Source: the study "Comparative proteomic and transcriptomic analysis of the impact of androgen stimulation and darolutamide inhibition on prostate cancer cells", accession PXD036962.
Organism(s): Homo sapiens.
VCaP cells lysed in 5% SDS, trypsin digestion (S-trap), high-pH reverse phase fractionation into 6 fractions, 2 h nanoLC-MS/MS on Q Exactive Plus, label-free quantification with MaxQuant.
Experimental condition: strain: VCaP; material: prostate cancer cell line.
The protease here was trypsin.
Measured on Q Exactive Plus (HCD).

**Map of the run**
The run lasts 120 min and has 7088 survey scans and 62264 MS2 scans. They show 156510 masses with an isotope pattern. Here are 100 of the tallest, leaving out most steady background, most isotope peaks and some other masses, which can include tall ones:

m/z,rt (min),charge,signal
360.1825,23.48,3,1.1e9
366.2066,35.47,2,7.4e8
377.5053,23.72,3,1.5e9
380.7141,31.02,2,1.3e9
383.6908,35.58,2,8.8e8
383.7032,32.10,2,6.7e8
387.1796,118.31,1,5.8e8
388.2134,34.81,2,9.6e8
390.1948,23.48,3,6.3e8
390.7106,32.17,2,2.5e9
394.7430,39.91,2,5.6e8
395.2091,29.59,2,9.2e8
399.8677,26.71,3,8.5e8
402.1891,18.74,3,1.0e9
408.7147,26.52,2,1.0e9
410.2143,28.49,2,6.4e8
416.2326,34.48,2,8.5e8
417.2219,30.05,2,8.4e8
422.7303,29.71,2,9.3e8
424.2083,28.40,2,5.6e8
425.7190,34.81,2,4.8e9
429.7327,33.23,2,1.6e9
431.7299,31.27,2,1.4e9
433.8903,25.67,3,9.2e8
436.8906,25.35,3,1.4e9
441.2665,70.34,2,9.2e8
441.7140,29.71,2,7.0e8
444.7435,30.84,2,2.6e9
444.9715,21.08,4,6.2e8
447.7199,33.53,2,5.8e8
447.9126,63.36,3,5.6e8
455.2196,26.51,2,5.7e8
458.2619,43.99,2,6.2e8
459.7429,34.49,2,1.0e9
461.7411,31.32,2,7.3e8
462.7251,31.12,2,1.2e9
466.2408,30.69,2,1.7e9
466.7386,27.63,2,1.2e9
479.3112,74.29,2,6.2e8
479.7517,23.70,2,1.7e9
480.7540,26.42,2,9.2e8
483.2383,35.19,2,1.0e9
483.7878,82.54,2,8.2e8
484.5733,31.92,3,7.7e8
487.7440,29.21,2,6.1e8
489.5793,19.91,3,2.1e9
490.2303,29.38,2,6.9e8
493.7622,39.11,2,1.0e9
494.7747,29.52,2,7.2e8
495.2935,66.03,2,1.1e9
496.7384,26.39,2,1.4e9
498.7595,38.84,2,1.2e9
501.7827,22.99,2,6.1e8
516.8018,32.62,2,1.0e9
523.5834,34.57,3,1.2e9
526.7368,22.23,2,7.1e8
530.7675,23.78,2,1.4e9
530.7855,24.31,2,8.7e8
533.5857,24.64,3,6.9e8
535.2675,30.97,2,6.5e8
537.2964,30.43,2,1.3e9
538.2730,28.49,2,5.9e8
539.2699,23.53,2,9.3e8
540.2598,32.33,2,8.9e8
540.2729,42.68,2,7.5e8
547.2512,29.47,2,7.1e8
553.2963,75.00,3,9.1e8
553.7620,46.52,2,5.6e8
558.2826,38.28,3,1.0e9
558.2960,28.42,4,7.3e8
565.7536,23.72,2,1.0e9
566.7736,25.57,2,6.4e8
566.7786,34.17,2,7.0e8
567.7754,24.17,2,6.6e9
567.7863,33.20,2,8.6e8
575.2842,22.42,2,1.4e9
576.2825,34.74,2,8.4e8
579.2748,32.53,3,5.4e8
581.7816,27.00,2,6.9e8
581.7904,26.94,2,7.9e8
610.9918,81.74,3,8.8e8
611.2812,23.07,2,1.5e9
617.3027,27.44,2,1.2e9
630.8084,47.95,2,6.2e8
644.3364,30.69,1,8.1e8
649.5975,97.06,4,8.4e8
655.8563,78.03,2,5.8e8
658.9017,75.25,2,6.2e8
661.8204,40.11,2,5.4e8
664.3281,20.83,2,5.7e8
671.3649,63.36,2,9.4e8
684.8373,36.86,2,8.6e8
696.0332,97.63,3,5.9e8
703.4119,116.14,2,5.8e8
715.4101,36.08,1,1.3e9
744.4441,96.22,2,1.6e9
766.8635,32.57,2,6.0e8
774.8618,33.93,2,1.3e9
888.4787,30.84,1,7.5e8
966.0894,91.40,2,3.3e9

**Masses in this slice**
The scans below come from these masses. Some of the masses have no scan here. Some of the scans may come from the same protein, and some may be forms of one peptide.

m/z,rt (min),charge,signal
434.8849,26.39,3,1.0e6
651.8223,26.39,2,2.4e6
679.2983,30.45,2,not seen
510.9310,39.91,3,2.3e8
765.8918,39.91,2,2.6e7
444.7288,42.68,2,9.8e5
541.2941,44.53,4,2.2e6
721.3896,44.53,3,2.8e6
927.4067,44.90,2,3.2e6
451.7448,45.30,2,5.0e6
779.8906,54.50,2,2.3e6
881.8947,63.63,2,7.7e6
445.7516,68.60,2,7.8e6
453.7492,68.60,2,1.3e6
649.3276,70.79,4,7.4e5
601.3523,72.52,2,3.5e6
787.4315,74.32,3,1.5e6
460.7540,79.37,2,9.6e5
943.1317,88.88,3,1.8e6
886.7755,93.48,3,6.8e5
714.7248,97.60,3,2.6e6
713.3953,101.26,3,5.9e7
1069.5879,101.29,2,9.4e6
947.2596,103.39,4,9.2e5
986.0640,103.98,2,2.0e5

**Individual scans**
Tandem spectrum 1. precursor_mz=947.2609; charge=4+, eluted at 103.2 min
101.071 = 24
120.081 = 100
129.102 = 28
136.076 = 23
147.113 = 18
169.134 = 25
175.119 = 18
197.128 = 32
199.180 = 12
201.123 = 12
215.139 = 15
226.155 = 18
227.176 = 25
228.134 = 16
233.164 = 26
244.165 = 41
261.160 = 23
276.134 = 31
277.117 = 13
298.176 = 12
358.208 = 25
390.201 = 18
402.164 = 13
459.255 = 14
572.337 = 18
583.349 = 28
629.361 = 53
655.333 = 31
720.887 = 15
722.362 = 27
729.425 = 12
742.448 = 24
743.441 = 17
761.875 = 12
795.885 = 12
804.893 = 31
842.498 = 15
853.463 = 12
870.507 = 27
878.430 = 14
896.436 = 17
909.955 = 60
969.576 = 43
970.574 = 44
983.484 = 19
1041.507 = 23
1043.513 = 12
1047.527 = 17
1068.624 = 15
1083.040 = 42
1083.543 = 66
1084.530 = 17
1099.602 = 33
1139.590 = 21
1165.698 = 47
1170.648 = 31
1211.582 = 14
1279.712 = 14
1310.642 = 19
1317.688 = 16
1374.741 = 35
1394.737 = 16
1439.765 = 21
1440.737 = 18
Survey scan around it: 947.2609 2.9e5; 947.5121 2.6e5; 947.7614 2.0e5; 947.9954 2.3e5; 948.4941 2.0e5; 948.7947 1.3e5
Best candidate: KPSPEELDKGIDPDSPLFQAILDNPVVQLGLTNPK with an M+1 precursor (95%)
Source protein: Ubiquitin-associated domain-containing protein 1 (UBAC1, Q9BSL1)
Assigned peaks: {"120.081": "immonium F", "1083.543": "b20++ isotope", "909.955": "b17++", "629.361": "y6", "1165.698": "y11", "970.574": "y9 isotope", "969.576": "y9", "1083.040": "b20++", "244.165": "y2", "197.128": "int(PV)", "655.333": "b12++", "804.893": "b15++", "276.134": "int(FQ)", "583.349": "y11++", "129.102": "y1-H2O", "722.362": "b20+++", "870.507": "y8", "233.164": "int(LF-CO)", "169.134": "int(PV-CO)", "358.208": "y3", "227.176": "int(IL)", "101.071": "immonium Q", "742.448": "y7", "261.160": "int(LF)", "1139.590": "b21++", "983.484": "b18++", "1310.642": "b24++", "572.337": "y5", "226.155": "b2", "147.113": "y1", "1047.527": "b19++", "896.436": "b8", "228.134": "int(VQ)", "1394.737": "y13", "1068.624": "y10", "215.139": "int(LT)", "459.255": "y4", "878.430": "b8-H2O", "1279.712": "y12", "795.885": "b15-H2O++", "199.180": "int(IL-CO)", "853.463": "y8-NH3", "298.176": "int(SPL)"}

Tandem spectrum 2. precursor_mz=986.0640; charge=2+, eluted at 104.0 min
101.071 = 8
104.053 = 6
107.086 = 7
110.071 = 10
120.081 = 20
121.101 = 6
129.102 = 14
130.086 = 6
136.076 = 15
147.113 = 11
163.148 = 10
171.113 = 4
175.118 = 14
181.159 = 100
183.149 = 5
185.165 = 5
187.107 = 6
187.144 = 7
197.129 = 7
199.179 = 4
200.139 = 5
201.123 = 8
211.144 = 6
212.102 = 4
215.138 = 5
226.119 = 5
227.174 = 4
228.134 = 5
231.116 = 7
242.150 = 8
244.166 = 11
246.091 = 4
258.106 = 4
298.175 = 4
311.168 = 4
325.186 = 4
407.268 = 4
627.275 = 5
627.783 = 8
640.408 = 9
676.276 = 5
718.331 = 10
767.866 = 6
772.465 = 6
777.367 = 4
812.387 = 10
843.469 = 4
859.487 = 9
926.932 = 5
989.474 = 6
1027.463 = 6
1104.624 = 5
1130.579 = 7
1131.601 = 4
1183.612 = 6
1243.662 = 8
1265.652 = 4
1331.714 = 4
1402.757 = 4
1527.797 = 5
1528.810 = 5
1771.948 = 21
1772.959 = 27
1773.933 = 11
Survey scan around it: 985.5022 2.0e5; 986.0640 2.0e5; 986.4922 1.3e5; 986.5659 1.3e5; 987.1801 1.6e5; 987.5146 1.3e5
Best candidate: unknown

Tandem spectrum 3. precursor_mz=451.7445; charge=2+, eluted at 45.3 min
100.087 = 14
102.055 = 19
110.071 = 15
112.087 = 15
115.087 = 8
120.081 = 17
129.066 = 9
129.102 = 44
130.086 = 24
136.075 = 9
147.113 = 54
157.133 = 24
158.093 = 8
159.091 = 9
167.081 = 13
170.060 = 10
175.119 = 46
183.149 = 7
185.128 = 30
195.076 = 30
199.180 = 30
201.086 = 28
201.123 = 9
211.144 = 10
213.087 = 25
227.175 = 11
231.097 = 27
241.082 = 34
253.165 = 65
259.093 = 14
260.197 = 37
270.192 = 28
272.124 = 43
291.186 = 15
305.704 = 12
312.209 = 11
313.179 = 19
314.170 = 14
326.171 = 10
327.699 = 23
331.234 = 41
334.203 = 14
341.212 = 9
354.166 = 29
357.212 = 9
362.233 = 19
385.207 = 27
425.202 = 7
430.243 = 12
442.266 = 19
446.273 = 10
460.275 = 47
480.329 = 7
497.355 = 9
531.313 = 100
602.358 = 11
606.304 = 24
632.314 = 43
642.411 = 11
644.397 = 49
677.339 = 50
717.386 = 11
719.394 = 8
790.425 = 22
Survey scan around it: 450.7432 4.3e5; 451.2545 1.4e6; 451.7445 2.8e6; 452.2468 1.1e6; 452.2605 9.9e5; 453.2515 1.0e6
Best candidate: EELAEALK (99%)
Source protein: DNA replication licensing factor MCM4 (MCM4, P33991)
Assigned peaks: {"531.313": "y5", "147.113": "y1", "644.397": "y6", "460.275": "y4", "129.102": "y1-H2O", "272.124": "int(AEA)", "331.234": "y3", "260.197": "y2", "241.082": "b2-H2O", "354.166": "b3-H2O", "231.097": "a2", "385.207": "int(LAEA)", "130.086": "y1-NH3", "102.055": "a1", "442.266": "y4-H2O", "259.093": "b2", "314.170": "int(ELA)", "425.202": "b4-H2O"}

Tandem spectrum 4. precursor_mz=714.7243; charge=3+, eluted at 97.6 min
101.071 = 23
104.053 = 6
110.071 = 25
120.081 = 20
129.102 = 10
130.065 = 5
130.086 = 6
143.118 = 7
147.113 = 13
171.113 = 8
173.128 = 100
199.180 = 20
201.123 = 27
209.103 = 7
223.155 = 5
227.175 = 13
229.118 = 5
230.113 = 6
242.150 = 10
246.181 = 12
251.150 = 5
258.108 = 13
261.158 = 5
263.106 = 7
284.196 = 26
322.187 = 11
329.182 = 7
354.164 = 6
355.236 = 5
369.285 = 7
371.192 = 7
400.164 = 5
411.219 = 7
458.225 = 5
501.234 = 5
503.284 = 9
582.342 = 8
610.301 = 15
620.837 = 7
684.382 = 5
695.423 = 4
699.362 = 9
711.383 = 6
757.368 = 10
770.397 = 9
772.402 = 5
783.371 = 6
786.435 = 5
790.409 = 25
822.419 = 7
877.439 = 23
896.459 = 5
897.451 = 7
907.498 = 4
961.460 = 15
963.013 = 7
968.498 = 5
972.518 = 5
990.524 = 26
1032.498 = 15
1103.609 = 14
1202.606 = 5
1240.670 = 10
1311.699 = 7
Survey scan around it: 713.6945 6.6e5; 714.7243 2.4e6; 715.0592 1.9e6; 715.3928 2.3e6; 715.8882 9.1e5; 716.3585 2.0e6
Best candidate: SLQELFLAHILSPW[Trp->Kynurenin]GAEVK (85%)
Source protein: Poly [ADP-ribose] polymerase 1 (PARP1, P09874)
Assigned peaks: {"173.128": "a2", "201.123": "b2", "990.524": "y9", "110.071": "immonium H", "790.409": "y7", "877.439": "y8", "101.071": "immonium Q", "120.081": "immonium F", "199.180": "int(IL-CO)", "1103.609": "y10", "258.108": "int(QE)", "147.113": "y1", "227.175": "int(IL)", "246.181": "y2", "322.187": "int(LAH)", "1240.670": "y11", "242.150": "int(LQ)", "129.102": "y1-H2O", "503.284": "y5", "329.182": "b3", "371.192": "int(LQE)", "1311.699": "y12", "209.103": "int(AH)", "963.013": "y17-NH3++", "620.837": "y11++", "130.086": "y1-NH3", "230.113": "int(QE-CO)", "251.150": "int(HI)", "223.155": "int(HI-CO)", "261.158": "int(LF)", "458.225": "b4", "972.518": "y9-H2O", "772.402": "y7-H2O", "229.118": "int(EV)", "786.435": "y14++", "907.498": "y16++"}

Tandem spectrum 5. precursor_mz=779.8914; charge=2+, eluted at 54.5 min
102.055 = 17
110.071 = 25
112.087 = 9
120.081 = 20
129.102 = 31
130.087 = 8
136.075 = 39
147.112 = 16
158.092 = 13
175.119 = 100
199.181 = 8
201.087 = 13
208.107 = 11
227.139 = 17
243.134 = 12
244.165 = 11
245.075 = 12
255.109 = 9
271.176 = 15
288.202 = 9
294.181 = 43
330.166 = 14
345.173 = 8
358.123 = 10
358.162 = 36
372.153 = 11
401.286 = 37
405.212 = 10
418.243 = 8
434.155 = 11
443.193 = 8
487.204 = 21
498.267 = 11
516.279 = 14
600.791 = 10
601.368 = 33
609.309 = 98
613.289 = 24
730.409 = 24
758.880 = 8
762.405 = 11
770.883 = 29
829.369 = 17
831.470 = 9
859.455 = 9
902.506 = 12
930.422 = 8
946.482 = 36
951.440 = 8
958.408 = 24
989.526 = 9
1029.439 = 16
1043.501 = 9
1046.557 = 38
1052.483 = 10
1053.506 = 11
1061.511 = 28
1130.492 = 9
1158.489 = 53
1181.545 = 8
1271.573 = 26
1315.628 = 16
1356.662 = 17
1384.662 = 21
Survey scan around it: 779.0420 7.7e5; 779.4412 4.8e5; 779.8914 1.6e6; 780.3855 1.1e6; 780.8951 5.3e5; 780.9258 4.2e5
Best candidate: [Formyl]-VVDRDSEEAEIIR (60%)
Source protein: Poly [ADP-ribose] polymerase 1 (PARP1, P09874), if the peptide is right
Assigned peaks: {"175.119": "y1", "609.309": "y10++", "1158.489": "b10", "401.286": "y3", "946.482": "y8", "601.368": "y5", "770.883": "precursor-H2O++", "1061.511": "y9", "1271.573": "b11", "730.409": "y6", "958.408": "b8", "613.289": "b5", "1384.662": "b12", "227.139": "b2", "1356.662": "a12", "829.369": "b7", "102.055": "immonium E", "1029.439": "b9", "271.176": "y2-NH3", "158.092": "y1-NH3", "201.087": "int(EA)", "243.134": "int(EI)", "498.267": "b4", "600.791": "y10-NH3++", "859.455": "y7", "288.202": "y2", "1043.501": "y9-H2O", "1130.492": "a10", "112.087": "immonium R-NH3"}

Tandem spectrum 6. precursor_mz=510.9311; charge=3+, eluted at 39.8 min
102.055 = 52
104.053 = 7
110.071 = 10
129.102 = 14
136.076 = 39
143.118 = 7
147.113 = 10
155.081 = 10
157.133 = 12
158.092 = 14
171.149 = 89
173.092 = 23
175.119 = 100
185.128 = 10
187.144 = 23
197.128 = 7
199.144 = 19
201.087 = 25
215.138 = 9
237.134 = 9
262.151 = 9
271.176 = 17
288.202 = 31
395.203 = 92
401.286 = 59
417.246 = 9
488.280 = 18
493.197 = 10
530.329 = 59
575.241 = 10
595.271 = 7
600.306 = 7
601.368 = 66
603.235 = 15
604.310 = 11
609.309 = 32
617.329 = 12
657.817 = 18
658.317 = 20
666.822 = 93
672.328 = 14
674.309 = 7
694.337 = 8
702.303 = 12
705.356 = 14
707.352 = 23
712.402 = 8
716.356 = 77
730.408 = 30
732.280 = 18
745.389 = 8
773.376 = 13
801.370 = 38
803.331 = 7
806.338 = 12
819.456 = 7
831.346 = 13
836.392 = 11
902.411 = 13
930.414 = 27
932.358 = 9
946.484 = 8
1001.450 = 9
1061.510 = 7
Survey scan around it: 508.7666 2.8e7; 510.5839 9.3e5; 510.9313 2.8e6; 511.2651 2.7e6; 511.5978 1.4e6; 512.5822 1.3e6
Best candidate: VVDRDSEEAEIIR (99%)
Source protein: Poly [ADP-ribose] polymerase 1 (PARP1, P09874)
Assigned peaks: {"175.119": "y1", "666.822": "y11++", "171.149": "a2", "716.356": "y12++", "601.368": "y5", "401.286": "y3", "530.329": "y4", "102.055": "immonium E", "801.370": "b7", "609.309": "y10++", "288.202": "y2", "730.408": "y6", "930.414": "b8", "201.087": "int(EA)", "707.352": "y12-H2O++", "173.092": "int(EA-CO)", "658.317": "y11-H2O++ isotope", "199.144": "b2", "657.817": "y11-H2O++", "271.176": "y2-NH3", "158.092": "y1-NH3", "672.328": "b6", "773.376": "a7", "1001.450": "b9", "712.402": "y6-H2O", "946.484": "y8", "1061.510": "y9", "600.306": "y10-H2O++"}

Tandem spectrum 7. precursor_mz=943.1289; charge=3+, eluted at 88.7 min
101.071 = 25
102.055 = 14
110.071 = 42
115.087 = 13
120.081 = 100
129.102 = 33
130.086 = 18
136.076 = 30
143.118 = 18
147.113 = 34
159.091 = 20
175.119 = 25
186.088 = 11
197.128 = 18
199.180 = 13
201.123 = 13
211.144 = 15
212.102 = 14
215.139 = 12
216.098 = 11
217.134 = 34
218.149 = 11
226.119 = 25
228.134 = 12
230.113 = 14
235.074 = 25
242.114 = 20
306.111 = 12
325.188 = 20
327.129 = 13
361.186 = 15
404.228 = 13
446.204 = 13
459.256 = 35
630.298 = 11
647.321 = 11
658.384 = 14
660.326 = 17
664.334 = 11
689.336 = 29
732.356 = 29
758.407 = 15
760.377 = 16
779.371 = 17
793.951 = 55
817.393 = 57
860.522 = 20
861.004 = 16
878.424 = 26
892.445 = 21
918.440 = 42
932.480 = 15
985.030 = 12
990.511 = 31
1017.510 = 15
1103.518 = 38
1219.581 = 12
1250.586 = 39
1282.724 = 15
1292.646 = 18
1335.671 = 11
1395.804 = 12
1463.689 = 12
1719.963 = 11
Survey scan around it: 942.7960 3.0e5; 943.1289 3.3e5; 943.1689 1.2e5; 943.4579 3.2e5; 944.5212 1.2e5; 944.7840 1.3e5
Best candidate: SGPFGQLFRPDNFIFGQTGAGNNWAK with an M+1 precursor (90%)
Source protein: Tubulin beta-6 chain (TUBB6, Q9BUF5)
Assigned peaks: {"120.081": "immonium F", "817.393": "y8", "918.440": "y9", "1250.586": "y12", "1103.518": "y11", "147.113": "y1", "129.102": "y1-H2O", "990.511": "b9", "689.336": "y6", "732.356": "b13++", "101.071": "immonium Q", "159.091": "immonium W", "242.114": "b3", "130.086": "y1-NH3", "760.377": "y7", "212.102": "int(TGA-H2O)", "230.113": "int(TGA)", "201.123": "y2-NH3", "404.228": "y3", "446.204": "b5", "327.129": "int(PDN)", "1463.689": "b13", "218.149": "y2", "186.088": "int(GAG)"}

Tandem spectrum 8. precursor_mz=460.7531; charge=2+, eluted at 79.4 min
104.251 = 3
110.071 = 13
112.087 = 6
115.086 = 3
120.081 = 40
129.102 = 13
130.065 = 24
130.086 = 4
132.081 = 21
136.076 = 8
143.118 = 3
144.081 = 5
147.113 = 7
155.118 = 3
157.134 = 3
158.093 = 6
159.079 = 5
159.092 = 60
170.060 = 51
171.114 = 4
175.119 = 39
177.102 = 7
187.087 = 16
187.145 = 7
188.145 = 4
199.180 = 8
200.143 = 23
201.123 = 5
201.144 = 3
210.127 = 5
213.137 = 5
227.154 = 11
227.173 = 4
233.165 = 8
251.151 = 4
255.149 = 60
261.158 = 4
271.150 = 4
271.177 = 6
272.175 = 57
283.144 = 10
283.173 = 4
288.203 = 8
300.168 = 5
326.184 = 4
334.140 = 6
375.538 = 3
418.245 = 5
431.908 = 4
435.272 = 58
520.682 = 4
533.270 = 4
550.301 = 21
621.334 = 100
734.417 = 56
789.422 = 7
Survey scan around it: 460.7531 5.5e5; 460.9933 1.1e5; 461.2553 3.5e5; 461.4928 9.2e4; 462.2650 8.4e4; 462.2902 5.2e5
Best candidate: WLADFLR (99%)
Source protein: Slit homolog 1 protein (SLIT1, O75093)
Assigned peaks: {"621.334": "y5", "159.092": "immonium W", "435.272": "y3", "272.175": "a2", "734.417": "y6", "120.081": "immonium F", "175.119": "y1", "550.301": "y4", "288.203": "y2", "233.165": "int(FL-CO)", "334.140": "int(ADF)", "158.093": "y1-NH3", "271.177": "y2-NH3", "112.087": "immonium R-NH3", "418.245": "y3-NH3", "300.168": "b2", "261.158": "int(FL)", "533.270": "y4-NH3"}

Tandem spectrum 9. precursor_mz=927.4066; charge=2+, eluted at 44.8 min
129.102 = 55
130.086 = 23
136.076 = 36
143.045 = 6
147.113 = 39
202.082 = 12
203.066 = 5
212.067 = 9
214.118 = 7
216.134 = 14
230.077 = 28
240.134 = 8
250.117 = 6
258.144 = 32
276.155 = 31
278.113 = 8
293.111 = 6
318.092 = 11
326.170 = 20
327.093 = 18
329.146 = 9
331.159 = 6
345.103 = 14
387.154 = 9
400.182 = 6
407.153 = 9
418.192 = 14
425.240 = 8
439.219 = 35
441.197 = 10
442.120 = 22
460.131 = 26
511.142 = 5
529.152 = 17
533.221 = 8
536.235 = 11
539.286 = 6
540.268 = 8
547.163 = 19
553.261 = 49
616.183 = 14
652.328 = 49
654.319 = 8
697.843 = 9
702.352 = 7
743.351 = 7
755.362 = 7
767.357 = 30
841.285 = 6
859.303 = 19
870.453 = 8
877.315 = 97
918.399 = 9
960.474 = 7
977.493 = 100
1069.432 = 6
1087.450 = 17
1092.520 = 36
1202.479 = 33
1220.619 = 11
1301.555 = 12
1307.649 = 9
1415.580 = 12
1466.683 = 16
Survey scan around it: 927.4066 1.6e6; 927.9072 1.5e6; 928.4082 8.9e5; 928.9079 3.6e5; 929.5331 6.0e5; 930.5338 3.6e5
Best candidate: [Formyl]-GGSDDSSKDPIDVNYEK (85%)
Source protein: Poly [ADP-ribose] polymerase 1 (PARP1, P09874)
Assigned peaks: {"977.493": "y8", "877.315": "b9", "129.102": "y1-H2O", "652.328": "y5", "553.261": "y4", "147.113": "y1", "136.076": "immonium Y", "1092.520": "y9", "439.219": "y3", "1202.479": "b12", "258.144": "y2-H2O", "276.155": "y2", "767.357": "y6", "230.077": "b3", "460.131": "b5", "130.086": "y1-NH3", "442.120": "b5-H2O", "326.170": "int(DPI)", "859.303": "b9-H2O", "547.163": "b6", "327.093": "b4-H2O", "529.152": "b6-H2O", "1087.450": "b11", "418.192": "int(DSSK)", "616.183": "b7-H2O", "216.134": "int(SK)", "345.103": "b4", "1415.580": "b14", "1301.555": "b13", "202.082": "a3", "1220.619": "y10", "536.235": "y4-NH3", "318.092": "int(SDD)", "441.197": "int(DPID)", "918.399": "precursor-H2O++", "407.153": "int(NYE)", "212.067": "b3-H2O", "697.843": "y12++", "1307.649": "y11", "329.146": "int(DVN)", "278.113": "int(NY)", "425.240": "int(PIDV)", "214.118": "int(VN)", "755.362": "y13++", "960.474": "y8-NH3", "250.117": "int(NY-CO)", "539.286": "int(PIDVN)", "331.159": "int(SKD)", "293.111": "int(YE)", "143.045": "b2", "203.066": "int(SD)"}

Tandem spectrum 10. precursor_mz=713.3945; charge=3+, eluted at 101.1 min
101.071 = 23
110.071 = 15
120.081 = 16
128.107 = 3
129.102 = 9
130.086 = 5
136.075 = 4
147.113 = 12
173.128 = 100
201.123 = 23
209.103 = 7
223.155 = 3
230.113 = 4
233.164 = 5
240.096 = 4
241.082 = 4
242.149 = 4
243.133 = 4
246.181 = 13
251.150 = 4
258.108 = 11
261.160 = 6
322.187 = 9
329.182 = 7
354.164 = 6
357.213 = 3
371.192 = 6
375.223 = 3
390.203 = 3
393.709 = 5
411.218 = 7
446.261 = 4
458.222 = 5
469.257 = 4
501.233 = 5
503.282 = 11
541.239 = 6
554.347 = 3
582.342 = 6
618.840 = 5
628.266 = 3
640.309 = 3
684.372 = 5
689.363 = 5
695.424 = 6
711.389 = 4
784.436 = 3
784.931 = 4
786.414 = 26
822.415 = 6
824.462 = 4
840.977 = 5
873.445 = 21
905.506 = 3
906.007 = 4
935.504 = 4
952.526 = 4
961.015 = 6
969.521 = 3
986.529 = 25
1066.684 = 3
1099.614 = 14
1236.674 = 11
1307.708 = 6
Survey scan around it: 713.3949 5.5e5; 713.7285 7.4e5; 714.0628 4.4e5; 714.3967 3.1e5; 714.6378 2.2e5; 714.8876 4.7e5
Compared with scan 4, the neutral mass is about 3.99 Da lighter. Shared peaks include scan 4's b2, b3, b4, y1, y2 and y5. Moved by the same mass: scan 4's y7 to 786.414, y8 to 873.445, y9 to 986.529, y10 to 1099.614, y11 to 1236.674.
Best candidate: SLQELFLAHILSPWGAEVK (99%)
Source protein: Poly [ADP-ribose] polymerase 1 (PARP1, P09874)
Assigned peaks: {"173.128": "a2", "786.414": "y7", "986.529": "y9", "101.071": "immonium Q", "201.123": "b2", "873.445": "y8", "120.081": "immonium F", "110.071": "immonium H", "1099.614": "y10", "246.181": "y2", "147.113": "y1", "258.108": "int(QE)", "503.282": "y5", "1236.674": "y11", "322.187": "int(LAH)", "129.102": "y1-H2O", "329.182": "b3", "209.103": "int(AH)", "1307.708": "y12", "371.192": "int(LQE)", "541.239": "int(PWGAE)", "961.015": "y17-NH3++", "261.160": "int(LF)", "618.840": "y11++", "393.709": "y7++", "130.086": "y1-NH3", "840.977": "y15++", "233.164": "int(LF-CO)", "689.363": "y6", "458.222": "b4", "469.257": "int(FLAH)", "784.931": "y14++ isotope", "446.261": "y4", "230.113": "int(QE-CO)", "242.149": "int(LQ)", "240.096": "int(QE-H2O)", "251.150": "int(HI)", "906.007": "y16++ isotope", "243.133": "int(EL)", "357.213": "y3-H2O", "640.309": "int(PWGAEV)", "784.436": "y14++", "969.521": "y17++", "223.155": "int(HI-CO)", "905.506": "y16++", "375.223": "y3", "390.203": "int(ELF)"}

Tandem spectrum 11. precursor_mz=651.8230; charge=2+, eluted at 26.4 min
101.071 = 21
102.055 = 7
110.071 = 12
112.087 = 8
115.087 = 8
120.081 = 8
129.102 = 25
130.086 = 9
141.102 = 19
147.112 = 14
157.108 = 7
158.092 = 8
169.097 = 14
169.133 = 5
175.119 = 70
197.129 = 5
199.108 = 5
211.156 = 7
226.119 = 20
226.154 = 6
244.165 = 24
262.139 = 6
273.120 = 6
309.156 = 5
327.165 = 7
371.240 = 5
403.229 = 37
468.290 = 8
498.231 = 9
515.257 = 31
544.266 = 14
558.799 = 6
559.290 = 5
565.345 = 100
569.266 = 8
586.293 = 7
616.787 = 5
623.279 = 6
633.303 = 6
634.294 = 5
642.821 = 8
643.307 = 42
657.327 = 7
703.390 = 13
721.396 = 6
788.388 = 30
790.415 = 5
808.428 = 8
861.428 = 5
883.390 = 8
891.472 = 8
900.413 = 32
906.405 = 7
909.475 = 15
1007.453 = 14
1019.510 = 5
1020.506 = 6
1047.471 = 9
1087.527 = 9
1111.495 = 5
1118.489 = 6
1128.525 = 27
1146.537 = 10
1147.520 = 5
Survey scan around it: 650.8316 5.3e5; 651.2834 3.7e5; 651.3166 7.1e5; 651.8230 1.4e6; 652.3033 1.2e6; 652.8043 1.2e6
Best candidate: RVSGDAAQDLDR (99%)
Source protein: Insulin receptor substrate 2 (IRS2, Q9Y4H2)
Assigned peaks: {"175.119": "y1", "643.307": "precursor-NH3++", "403.229": "y3", "900.413": "b9", "515.257": "b5", "788.388": "y7", "1128.525": "b11", "101.071": "immonium Q", "1146.537": "y11", "1047.471": "y10", "498.231": "b5-NH3", "569.266": "b6-NH3", "158.092": "y1-NH3", "112.087": "immonium R-NH3", "883.390": "b9-NH3", "642.821": "precursor-H2O++", "586.293": "b6", "157.108": "y1-H2O", "657.327": "b7", "273.120": "y2-NH3", "1111.495": "b11-NH3"}

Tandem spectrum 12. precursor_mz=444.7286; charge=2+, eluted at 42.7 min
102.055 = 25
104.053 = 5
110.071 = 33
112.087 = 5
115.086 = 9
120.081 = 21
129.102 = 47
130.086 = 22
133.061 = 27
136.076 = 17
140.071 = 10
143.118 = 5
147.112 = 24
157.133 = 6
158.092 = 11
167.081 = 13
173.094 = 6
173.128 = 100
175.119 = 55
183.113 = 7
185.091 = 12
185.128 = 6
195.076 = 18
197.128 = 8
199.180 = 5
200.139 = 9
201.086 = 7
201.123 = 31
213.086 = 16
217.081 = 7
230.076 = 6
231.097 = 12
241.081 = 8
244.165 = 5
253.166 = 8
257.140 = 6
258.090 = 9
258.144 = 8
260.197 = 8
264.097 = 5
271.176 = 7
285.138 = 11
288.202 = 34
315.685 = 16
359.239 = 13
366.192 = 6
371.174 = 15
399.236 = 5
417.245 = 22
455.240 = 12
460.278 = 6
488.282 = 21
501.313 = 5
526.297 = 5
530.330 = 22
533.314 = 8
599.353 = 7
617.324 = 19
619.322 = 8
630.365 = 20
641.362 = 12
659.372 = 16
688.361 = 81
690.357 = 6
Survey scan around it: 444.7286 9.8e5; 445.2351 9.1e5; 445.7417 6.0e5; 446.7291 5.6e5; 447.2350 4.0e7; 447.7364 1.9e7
Best candidate: [Formyl]-TAAEEALR (80%)
Source protein: Laminin subunit gamma-1 (LAMC1, P11047), if the peptide is right
Assigned peaks: {"688.361": "y6", "175.119": "y1", "288.202": "y2", "102.055": "a1", "488.282": "y4", "617.324": "y5", "359.239": "y3", "158.092": "y1-NH3", "271.176": "y2-NH3", "201.086": "b2", "173.094": "a2", "112.087": "immonium R-NH3"}

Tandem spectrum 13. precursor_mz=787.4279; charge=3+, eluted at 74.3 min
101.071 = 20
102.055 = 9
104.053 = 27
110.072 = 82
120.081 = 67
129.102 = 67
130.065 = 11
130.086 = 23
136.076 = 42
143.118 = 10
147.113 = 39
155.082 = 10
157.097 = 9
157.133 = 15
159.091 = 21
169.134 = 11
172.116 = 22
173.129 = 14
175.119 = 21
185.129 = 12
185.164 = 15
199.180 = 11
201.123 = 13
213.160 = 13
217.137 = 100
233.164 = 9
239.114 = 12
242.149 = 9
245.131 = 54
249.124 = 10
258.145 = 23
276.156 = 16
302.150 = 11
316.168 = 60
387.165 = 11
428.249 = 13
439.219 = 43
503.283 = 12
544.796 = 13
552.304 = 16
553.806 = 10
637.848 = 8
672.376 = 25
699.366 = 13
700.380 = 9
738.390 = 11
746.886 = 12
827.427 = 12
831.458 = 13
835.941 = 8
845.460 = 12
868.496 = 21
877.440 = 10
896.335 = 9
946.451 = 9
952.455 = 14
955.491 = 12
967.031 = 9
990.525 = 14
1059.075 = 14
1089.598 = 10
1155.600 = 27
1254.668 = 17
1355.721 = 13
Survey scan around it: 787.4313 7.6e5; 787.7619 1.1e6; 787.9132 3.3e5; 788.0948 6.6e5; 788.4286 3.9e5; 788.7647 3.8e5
Best candidate: MLALKDPVHTVSLQQFIYEK (99%)
Source protein: Importin-11 (IPO11, Q9UI26)
Assigned peaks: {"217.137": "a2", "110.072": "immonium H", "120.081": "immonium F", "129.102": "y1-H2O", "316.168": "b3", "245.131": "b2", "439.219": "y3", "136.076": "immonium Y", "147.113": "y1", "104.053": "immonium M", "1155.600": "y9", "672.376": "b6", "258.145": "y2-H2O", "130.086": "y1-NH3", "868.496": "b8", "101.071": "immonium Q", "1254.668": "y10", "552.304": "y4", "276.156": "y2", "157.133": "int(LA-CO)", "173.129": "int(TV-CO)", "1355.721": "y11", "699.366": "y5", "201.123": "int(TV)", "831.458": "b15++", "428.249": "int(ALKD)", "544.796": "b10-H2O++", "827.427": "y6", "239.114": "int(HT)", "185.129": "int(LA)", "503.283": "b9++", "955.491": "y7", "746.886": "y12++", "738.390": "y12-NH3++", "553.806": "b10++", "102.055": "immonium E", "242.149": "int(LQ)", "835.941": "y14-H2O++", "637.848": "b12-H2O++"}

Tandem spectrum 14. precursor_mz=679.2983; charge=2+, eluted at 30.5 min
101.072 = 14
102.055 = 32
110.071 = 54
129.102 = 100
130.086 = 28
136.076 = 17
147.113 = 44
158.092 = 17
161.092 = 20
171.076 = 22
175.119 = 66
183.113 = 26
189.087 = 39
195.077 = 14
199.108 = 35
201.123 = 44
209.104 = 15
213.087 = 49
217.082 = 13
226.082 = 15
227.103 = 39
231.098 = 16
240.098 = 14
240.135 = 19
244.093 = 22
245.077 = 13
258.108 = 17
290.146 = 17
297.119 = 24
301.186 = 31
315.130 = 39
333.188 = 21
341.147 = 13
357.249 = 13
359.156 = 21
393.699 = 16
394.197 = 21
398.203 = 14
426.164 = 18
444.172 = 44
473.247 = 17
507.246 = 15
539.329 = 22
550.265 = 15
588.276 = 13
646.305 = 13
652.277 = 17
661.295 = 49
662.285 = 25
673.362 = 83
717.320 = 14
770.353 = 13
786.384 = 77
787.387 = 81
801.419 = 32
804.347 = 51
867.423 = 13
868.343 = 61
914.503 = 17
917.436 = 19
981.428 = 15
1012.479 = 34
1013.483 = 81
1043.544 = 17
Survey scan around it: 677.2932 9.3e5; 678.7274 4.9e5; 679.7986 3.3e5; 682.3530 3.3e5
Best candidate: TSSTLSEDQM[Oxidation]SR (90%)
Source protein: Phosphatidylinositol 3-kinase catalytic subunit type 3 (PIK3C3, Q8NEB9)
Assigned peaks: {"175.119": "y1", "868.343": "y7", "804.347": "y7-CH4SO", "189.087": "b2", "102.055": "immonium E", "171.076": "b2-H2O", "359.156": "b4-H2O", "161.092": "a2", "917.436": "y8-CH4SO", "426.164": "y7-NH3++", "258.108": "b3-H2O", "473.247": "y4-CH4SO", "158.092": "y1-NH3", "652.277": "y5", "981.428": "y8", "101.072": "immonium Q", "717.320": "y6-CH4SO", "588.276": "y5-CH4SO"}

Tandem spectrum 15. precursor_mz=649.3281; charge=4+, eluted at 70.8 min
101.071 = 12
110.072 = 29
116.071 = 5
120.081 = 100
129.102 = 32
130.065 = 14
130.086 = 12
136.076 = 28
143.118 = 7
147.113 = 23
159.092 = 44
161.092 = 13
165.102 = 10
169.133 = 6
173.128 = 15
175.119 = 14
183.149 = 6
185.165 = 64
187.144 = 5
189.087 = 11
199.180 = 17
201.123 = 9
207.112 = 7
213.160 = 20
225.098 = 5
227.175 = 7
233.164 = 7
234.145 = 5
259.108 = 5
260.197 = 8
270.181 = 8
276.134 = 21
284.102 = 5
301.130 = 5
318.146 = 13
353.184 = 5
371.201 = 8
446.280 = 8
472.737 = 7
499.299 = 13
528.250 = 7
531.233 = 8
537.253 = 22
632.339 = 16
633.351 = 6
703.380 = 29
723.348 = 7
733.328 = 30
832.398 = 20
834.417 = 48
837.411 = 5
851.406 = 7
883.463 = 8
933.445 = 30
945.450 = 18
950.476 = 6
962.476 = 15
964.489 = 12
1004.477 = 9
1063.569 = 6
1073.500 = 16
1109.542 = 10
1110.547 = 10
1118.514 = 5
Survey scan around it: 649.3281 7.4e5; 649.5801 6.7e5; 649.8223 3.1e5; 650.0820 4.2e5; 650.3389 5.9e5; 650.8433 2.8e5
Best candidate: IVGAPM[Oxidation]HDLLLWNNATVTTC[Carbamidomethyl]HSK (99%)
Source protein: C-1-tetrahydrofolate synthase, cytoplasmic (MTHFD1, P11586)
Assigned peaks: {"185.165": "a2", "159.092": "immonium W", "129.102": "y1-H2O", "733.328": "y6", "933.445": "y8", "110.072": "immonium H", "147.113": "y1", "213.160": "b2", "832.398": "y7", "130.086": "y1-NH3", "1004.477": "y9", "270.181": "b3", "531.233": "y4", "371.201": "y3", "723.348": "int(PM[Oxidation]HDLL)", "1063.569": "b10", "950.476": "b9", "234.145": "y2"}

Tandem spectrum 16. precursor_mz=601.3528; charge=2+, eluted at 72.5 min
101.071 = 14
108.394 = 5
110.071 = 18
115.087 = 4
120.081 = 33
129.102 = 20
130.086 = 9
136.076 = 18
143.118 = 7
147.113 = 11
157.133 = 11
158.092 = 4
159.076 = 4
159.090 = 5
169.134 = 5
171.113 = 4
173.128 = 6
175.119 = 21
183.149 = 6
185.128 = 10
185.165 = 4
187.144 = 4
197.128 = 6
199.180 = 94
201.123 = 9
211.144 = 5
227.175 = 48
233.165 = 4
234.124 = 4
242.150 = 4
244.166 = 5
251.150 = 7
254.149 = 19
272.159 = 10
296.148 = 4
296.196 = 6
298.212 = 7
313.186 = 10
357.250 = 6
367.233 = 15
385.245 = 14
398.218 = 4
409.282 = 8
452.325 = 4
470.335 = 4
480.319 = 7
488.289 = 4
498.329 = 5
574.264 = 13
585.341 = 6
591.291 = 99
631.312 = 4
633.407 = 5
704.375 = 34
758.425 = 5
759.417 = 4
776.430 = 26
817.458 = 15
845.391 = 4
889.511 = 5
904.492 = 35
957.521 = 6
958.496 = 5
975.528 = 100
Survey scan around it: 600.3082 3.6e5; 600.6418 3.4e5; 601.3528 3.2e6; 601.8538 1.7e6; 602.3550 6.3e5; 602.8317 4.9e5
Best candidate: LIASLIPMTSR (99%)
Source protein: Transmembrane channel-like protein 5 (TMC5, Q6UXY8)
Assigned peaks: {"975.528": "y9", "591.291": "y5", "199.180": "a2", "227.175": "b2", "904.492": "y8", "704.375": "y6", "175.119": "y1", "254.149": "int(IAS-H2O)", "367.233": "b4-H2O", "817.458": "y7", "385.245": "b4", "574.264": "y5-NH3", "157.133": "int(IA-CO)", "185.128": "int(IA)", "272.159": "int(IAS)", "201.123": "int(SL)", "298.212": "b3", "480.319": "b5-H2O", "183.149": "int(IP-CO)", "957.521": "y9-H2O", "173.128": "int(SL-CO)", "357.250": "a4", "211.144": "int(IP)", "958.496": "y9-NH3", "498.329": "b5", "159.076": "int(AS)", "470.335": "a5", "158.092": "y1-NH3", "296.148": "y5++"}

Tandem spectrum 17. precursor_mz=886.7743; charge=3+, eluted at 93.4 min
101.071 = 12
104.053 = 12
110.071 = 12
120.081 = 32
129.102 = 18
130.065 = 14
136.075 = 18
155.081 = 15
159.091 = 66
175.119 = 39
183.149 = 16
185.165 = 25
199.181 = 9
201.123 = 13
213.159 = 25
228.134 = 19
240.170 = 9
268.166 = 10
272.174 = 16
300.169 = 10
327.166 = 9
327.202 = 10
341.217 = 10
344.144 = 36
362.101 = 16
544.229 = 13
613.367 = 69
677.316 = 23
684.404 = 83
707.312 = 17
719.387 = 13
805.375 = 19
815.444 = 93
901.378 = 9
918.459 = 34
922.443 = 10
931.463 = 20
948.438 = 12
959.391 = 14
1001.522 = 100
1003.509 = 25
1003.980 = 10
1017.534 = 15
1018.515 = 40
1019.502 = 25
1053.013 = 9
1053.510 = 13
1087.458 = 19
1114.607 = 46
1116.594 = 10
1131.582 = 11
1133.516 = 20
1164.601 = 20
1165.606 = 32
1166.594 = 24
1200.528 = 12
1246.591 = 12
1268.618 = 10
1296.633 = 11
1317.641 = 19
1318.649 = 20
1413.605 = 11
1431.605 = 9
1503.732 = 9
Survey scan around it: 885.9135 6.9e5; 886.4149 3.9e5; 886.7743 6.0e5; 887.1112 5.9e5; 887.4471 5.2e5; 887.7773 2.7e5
Best candidate: WSGSHQFEQLSGSILWMAPEVIR (99%)
Source protein: Serine/threonine-protein kinase B-raf (BRAF, P15056)
Assigned peaks: {"1001.522": "y8", "815.444": "y7", "684.404": "y6", "613.367": "y5", "159.091": "immonium W", "1114.607": "y9", "175.119": "y1", "120.081": "immonium F", "185.165": "int(VI-CO)", "213.159": "int(VI)", "1164.601": "y20++", "1087.458": "b9", "707.312": "b13-H2O++", "272.174": "int(LW-CO)", "959.391": "b8", "544.229": "b9++", "201.123": "int(LS)", "104.053": "immonium M", "1200.528": "b10", "110.071": "immonium H", "101.071": "immonium Q", "1413.605": "b13-H2O", "300.169": "int(LW)", "922.443": "b16++"}
Looks chimeric with: IDDMMFVLQGQWMR, 2+, precursor 885.41. Ions: b3 344.144, y5 677.316, y6 805.375, y7 918.459, y8 1017.534

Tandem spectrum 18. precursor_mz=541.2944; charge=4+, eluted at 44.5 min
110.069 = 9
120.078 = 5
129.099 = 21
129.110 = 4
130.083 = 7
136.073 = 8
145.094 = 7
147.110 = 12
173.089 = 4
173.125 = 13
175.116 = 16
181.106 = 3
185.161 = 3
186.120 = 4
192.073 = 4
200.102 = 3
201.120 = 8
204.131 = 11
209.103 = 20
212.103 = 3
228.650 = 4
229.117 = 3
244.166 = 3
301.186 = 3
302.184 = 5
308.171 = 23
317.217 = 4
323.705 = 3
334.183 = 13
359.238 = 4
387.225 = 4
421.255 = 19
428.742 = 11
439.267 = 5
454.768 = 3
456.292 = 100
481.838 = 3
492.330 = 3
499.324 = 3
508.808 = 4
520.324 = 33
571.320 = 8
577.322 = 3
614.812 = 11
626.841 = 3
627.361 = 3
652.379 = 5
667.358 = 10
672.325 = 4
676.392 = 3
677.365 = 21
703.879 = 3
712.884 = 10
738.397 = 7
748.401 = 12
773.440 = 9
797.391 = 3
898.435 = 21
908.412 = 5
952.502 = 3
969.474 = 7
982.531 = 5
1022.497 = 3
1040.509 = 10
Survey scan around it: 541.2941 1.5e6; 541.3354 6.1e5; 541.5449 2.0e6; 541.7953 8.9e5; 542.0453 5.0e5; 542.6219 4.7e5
Best candidate: AHVIVM[Oxidation]AATNRPNSIDPALR (99%)
Source protein: Transitional endoplasmic reticulum ATPase (VCP, P55072)
Assigned peaks: {"456.292": "y4", "520.324": "b5", "308.171": "b3", "677.365": "y12++", "209.103": "b2", "421.255": "b4", "334.183": "b6++", "748.401": "y14++", "667.358": "b6", "712.884": "y13++", "110.069": "immonium H", "571.320": "y5", "738.397": "b7", "439.267": "y4-NH3", "982.531": "y9", "228.650": "y4++", "359.238": "y3", "492.330": "a5", "626.841": "y11++", "229.117": "int(ID)", "212.103": "int(PN)", "181.106": "a2", "703.879": "y13-H2O++"}

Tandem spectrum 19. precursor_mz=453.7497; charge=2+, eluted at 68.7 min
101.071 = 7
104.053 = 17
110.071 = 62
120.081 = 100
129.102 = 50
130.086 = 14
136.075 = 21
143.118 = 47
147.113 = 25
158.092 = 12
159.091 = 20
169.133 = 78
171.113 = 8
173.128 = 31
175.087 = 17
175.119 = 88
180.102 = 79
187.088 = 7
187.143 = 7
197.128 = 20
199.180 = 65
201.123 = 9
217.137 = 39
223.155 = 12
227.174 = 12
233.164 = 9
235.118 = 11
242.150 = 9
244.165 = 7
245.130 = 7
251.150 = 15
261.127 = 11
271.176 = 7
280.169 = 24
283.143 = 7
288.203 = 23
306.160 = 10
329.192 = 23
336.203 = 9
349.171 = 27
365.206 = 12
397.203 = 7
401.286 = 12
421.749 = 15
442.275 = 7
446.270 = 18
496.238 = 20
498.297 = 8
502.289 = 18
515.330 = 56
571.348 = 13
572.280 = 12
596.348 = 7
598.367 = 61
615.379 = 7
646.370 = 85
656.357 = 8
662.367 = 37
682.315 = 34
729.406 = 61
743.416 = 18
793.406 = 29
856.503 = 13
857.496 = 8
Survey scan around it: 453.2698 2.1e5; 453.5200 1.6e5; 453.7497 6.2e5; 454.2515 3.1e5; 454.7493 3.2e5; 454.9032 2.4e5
Best candidate: LM[Oxidation]MNLLR (50%); or LMM[Oxidation]NLLR (45%)
The peaks do not settle the modification site.
Source protein: Calcium-binding protein 39-like (CAB39L, Q9H9S4) (or a close relative)
Assigned peaks, taking the likeliest candidate: {"175.119": "y1", "646.370": "y5", "729.406": "y6-CH4SO", "515.330": "y4", "793.406": "y6", "288.203": "y2", "197.128": "b2-CH4SO", "104.053": "immonium M", "421.749": "precursor-CH4SO++", "365.206": "y6-CH4SO++", "401.286": "y3", "158.092": "y1-NH3", "261.127": "b2", "271.176": "y2-NH3", "397.203": "y6++"}

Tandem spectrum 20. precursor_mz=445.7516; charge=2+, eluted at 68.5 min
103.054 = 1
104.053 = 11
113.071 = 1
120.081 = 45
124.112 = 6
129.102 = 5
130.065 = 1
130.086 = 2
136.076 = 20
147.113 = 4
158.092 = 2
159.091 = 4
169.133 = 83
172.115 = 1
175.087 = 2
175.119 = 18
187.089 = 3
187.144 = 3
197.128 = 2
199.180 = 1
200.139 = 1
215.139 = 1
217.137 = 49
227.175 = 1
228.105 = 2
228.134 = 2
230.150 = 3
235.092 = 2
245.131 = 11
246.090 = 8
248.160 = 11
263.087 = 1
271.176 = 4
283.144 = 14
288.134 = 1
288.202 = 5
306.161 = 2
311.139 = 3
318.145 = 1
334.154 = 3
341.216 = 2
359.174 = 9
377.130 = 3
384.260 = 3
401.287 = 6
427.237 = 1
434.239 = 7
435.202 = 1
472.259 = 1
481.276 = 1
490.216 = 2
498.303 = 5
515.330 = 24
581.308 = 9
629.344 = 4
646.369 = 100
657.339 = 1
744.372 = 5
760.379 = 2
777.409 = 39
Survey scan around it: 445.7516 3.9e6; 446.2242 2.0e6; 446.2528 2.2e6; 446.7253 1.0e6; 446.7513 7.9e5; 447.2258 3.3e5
Best candidate: LMMNLLR (99%)
Source protein: Calcium-binding protein 39-like (CAB39L, Q9H9S4) (or a close relative)
Assigned peaks: {"646.369": "y5", "217.137": "a2", "777.409": "y6", "515.330": "y4", "175.119": "y1", "104.053": "immonium M", "245.131": "b2", "359.174": "int(MNL)", "246.090": "int(MN)", "401.287": "y3", "288.202": "y2", "498.303": "y4-NH3", "271.176": "y2-NH3", "629.344": "y5-NH3", "377.130": "int(MMN)", "384.260": "y3-NH3", "158.092": "y1-NH3", "235.092": "int(MM-CO)", "341.216": "int(NLL)", "228.134": "int(NL)", "490.216": "b4", "760.379": "y6-NH3", "263.087": "int(MM)", "199.180": "int(LL-CO)", "227.175": "int(LL)", "200.139": "int(NL-CO)", "472.259": "int(MNLL)"}

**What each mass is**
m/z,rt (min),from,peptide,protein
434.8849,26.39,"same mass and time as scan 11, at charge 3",RVSGDAAQDLDR,IRS2
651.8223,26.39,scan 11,RVSGDAAQDLDR,IRS2
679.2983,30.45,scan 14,TSSTLSEDQM[Oxidation]SR,PIK3C3
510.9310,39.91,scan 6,VVDRDSEEAEIIR,PARP1
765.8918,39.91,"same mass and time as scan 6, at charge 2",VVDRDSEEAEIIR,PARP1
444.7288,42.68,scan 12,[Formyl]-TAAEEALR (uncertain),"LAMC1, if the peptide is right"
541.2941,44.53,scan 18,AHVIVM[Oxidation]AATNRPNSIDPALR,VCP
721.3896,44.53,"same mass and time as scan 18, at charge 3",AHVIVM[Oxidation]AATNRPNSIDPALR,VCP
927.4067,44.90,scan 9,[Formyl]-GGSDDSSKDPIDVNYEK,PARP1
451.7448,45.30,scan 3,EELAEALK,MCM4
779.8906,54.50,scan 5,[Formyl]-VVDRDSEEAEIIR (uncertain),"PARP1, if the peptide is right"
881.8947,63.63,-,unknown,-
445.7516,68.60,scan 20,LMMNLLR,CAB39L (or a close relative)
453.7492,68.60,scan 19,LM[Oxidation]MNLLR (site uncertain),CAB39L (or a close relative)
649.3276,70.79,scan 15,IVGAPM[Oxidation]HDLLLWNNATVTTC[Carbamidomethyl]HSK,MTHFD1
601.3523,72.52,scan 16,LIASLIPMTSR,TMC5
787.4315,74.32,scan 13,MLALKDPVHTVSLQQFIYEK,IPO11
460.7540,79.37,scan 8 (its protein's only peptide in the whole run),WLADFLR,SLIT1 (rests on one peptide)
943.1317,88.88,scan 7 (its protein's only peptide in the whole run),SGPFGQLFRPDNFIFGQTGAGNNWAK with an M+1 precursor,TUBB6 (rests on one peptide)
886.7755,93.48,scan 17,WSGSHQFEQLSGSILWMAPEVIR,BRAF
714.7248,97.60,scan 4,SLQELFLAHILSPW[Trp->Kynurenin]GAEVK,PARP1
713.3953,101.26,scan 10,SLQELFLAHILSPWGAEVK,PARP1
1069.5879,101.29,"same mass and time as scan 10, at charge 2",SLQELFLAHILSPWGAEVK,PARP1
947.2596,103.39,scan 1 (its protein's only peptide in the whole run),KPSPEELDKGIDPDSPLFQAILDNPVVQLGLTNPK with an M+1 precursor,UBAC1 (rests on one peptide)
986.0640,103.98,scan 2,unknown,-

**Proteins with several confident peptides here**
- Scans 4, 6, 9 and 10: 3 peptides of Poly [ADP-ribose] polymerase 1 (PARP1, P09874). These scans cover residues 468-486, 780-796 and 803-815 of its 1014 residues. Scan 5 may belong here too.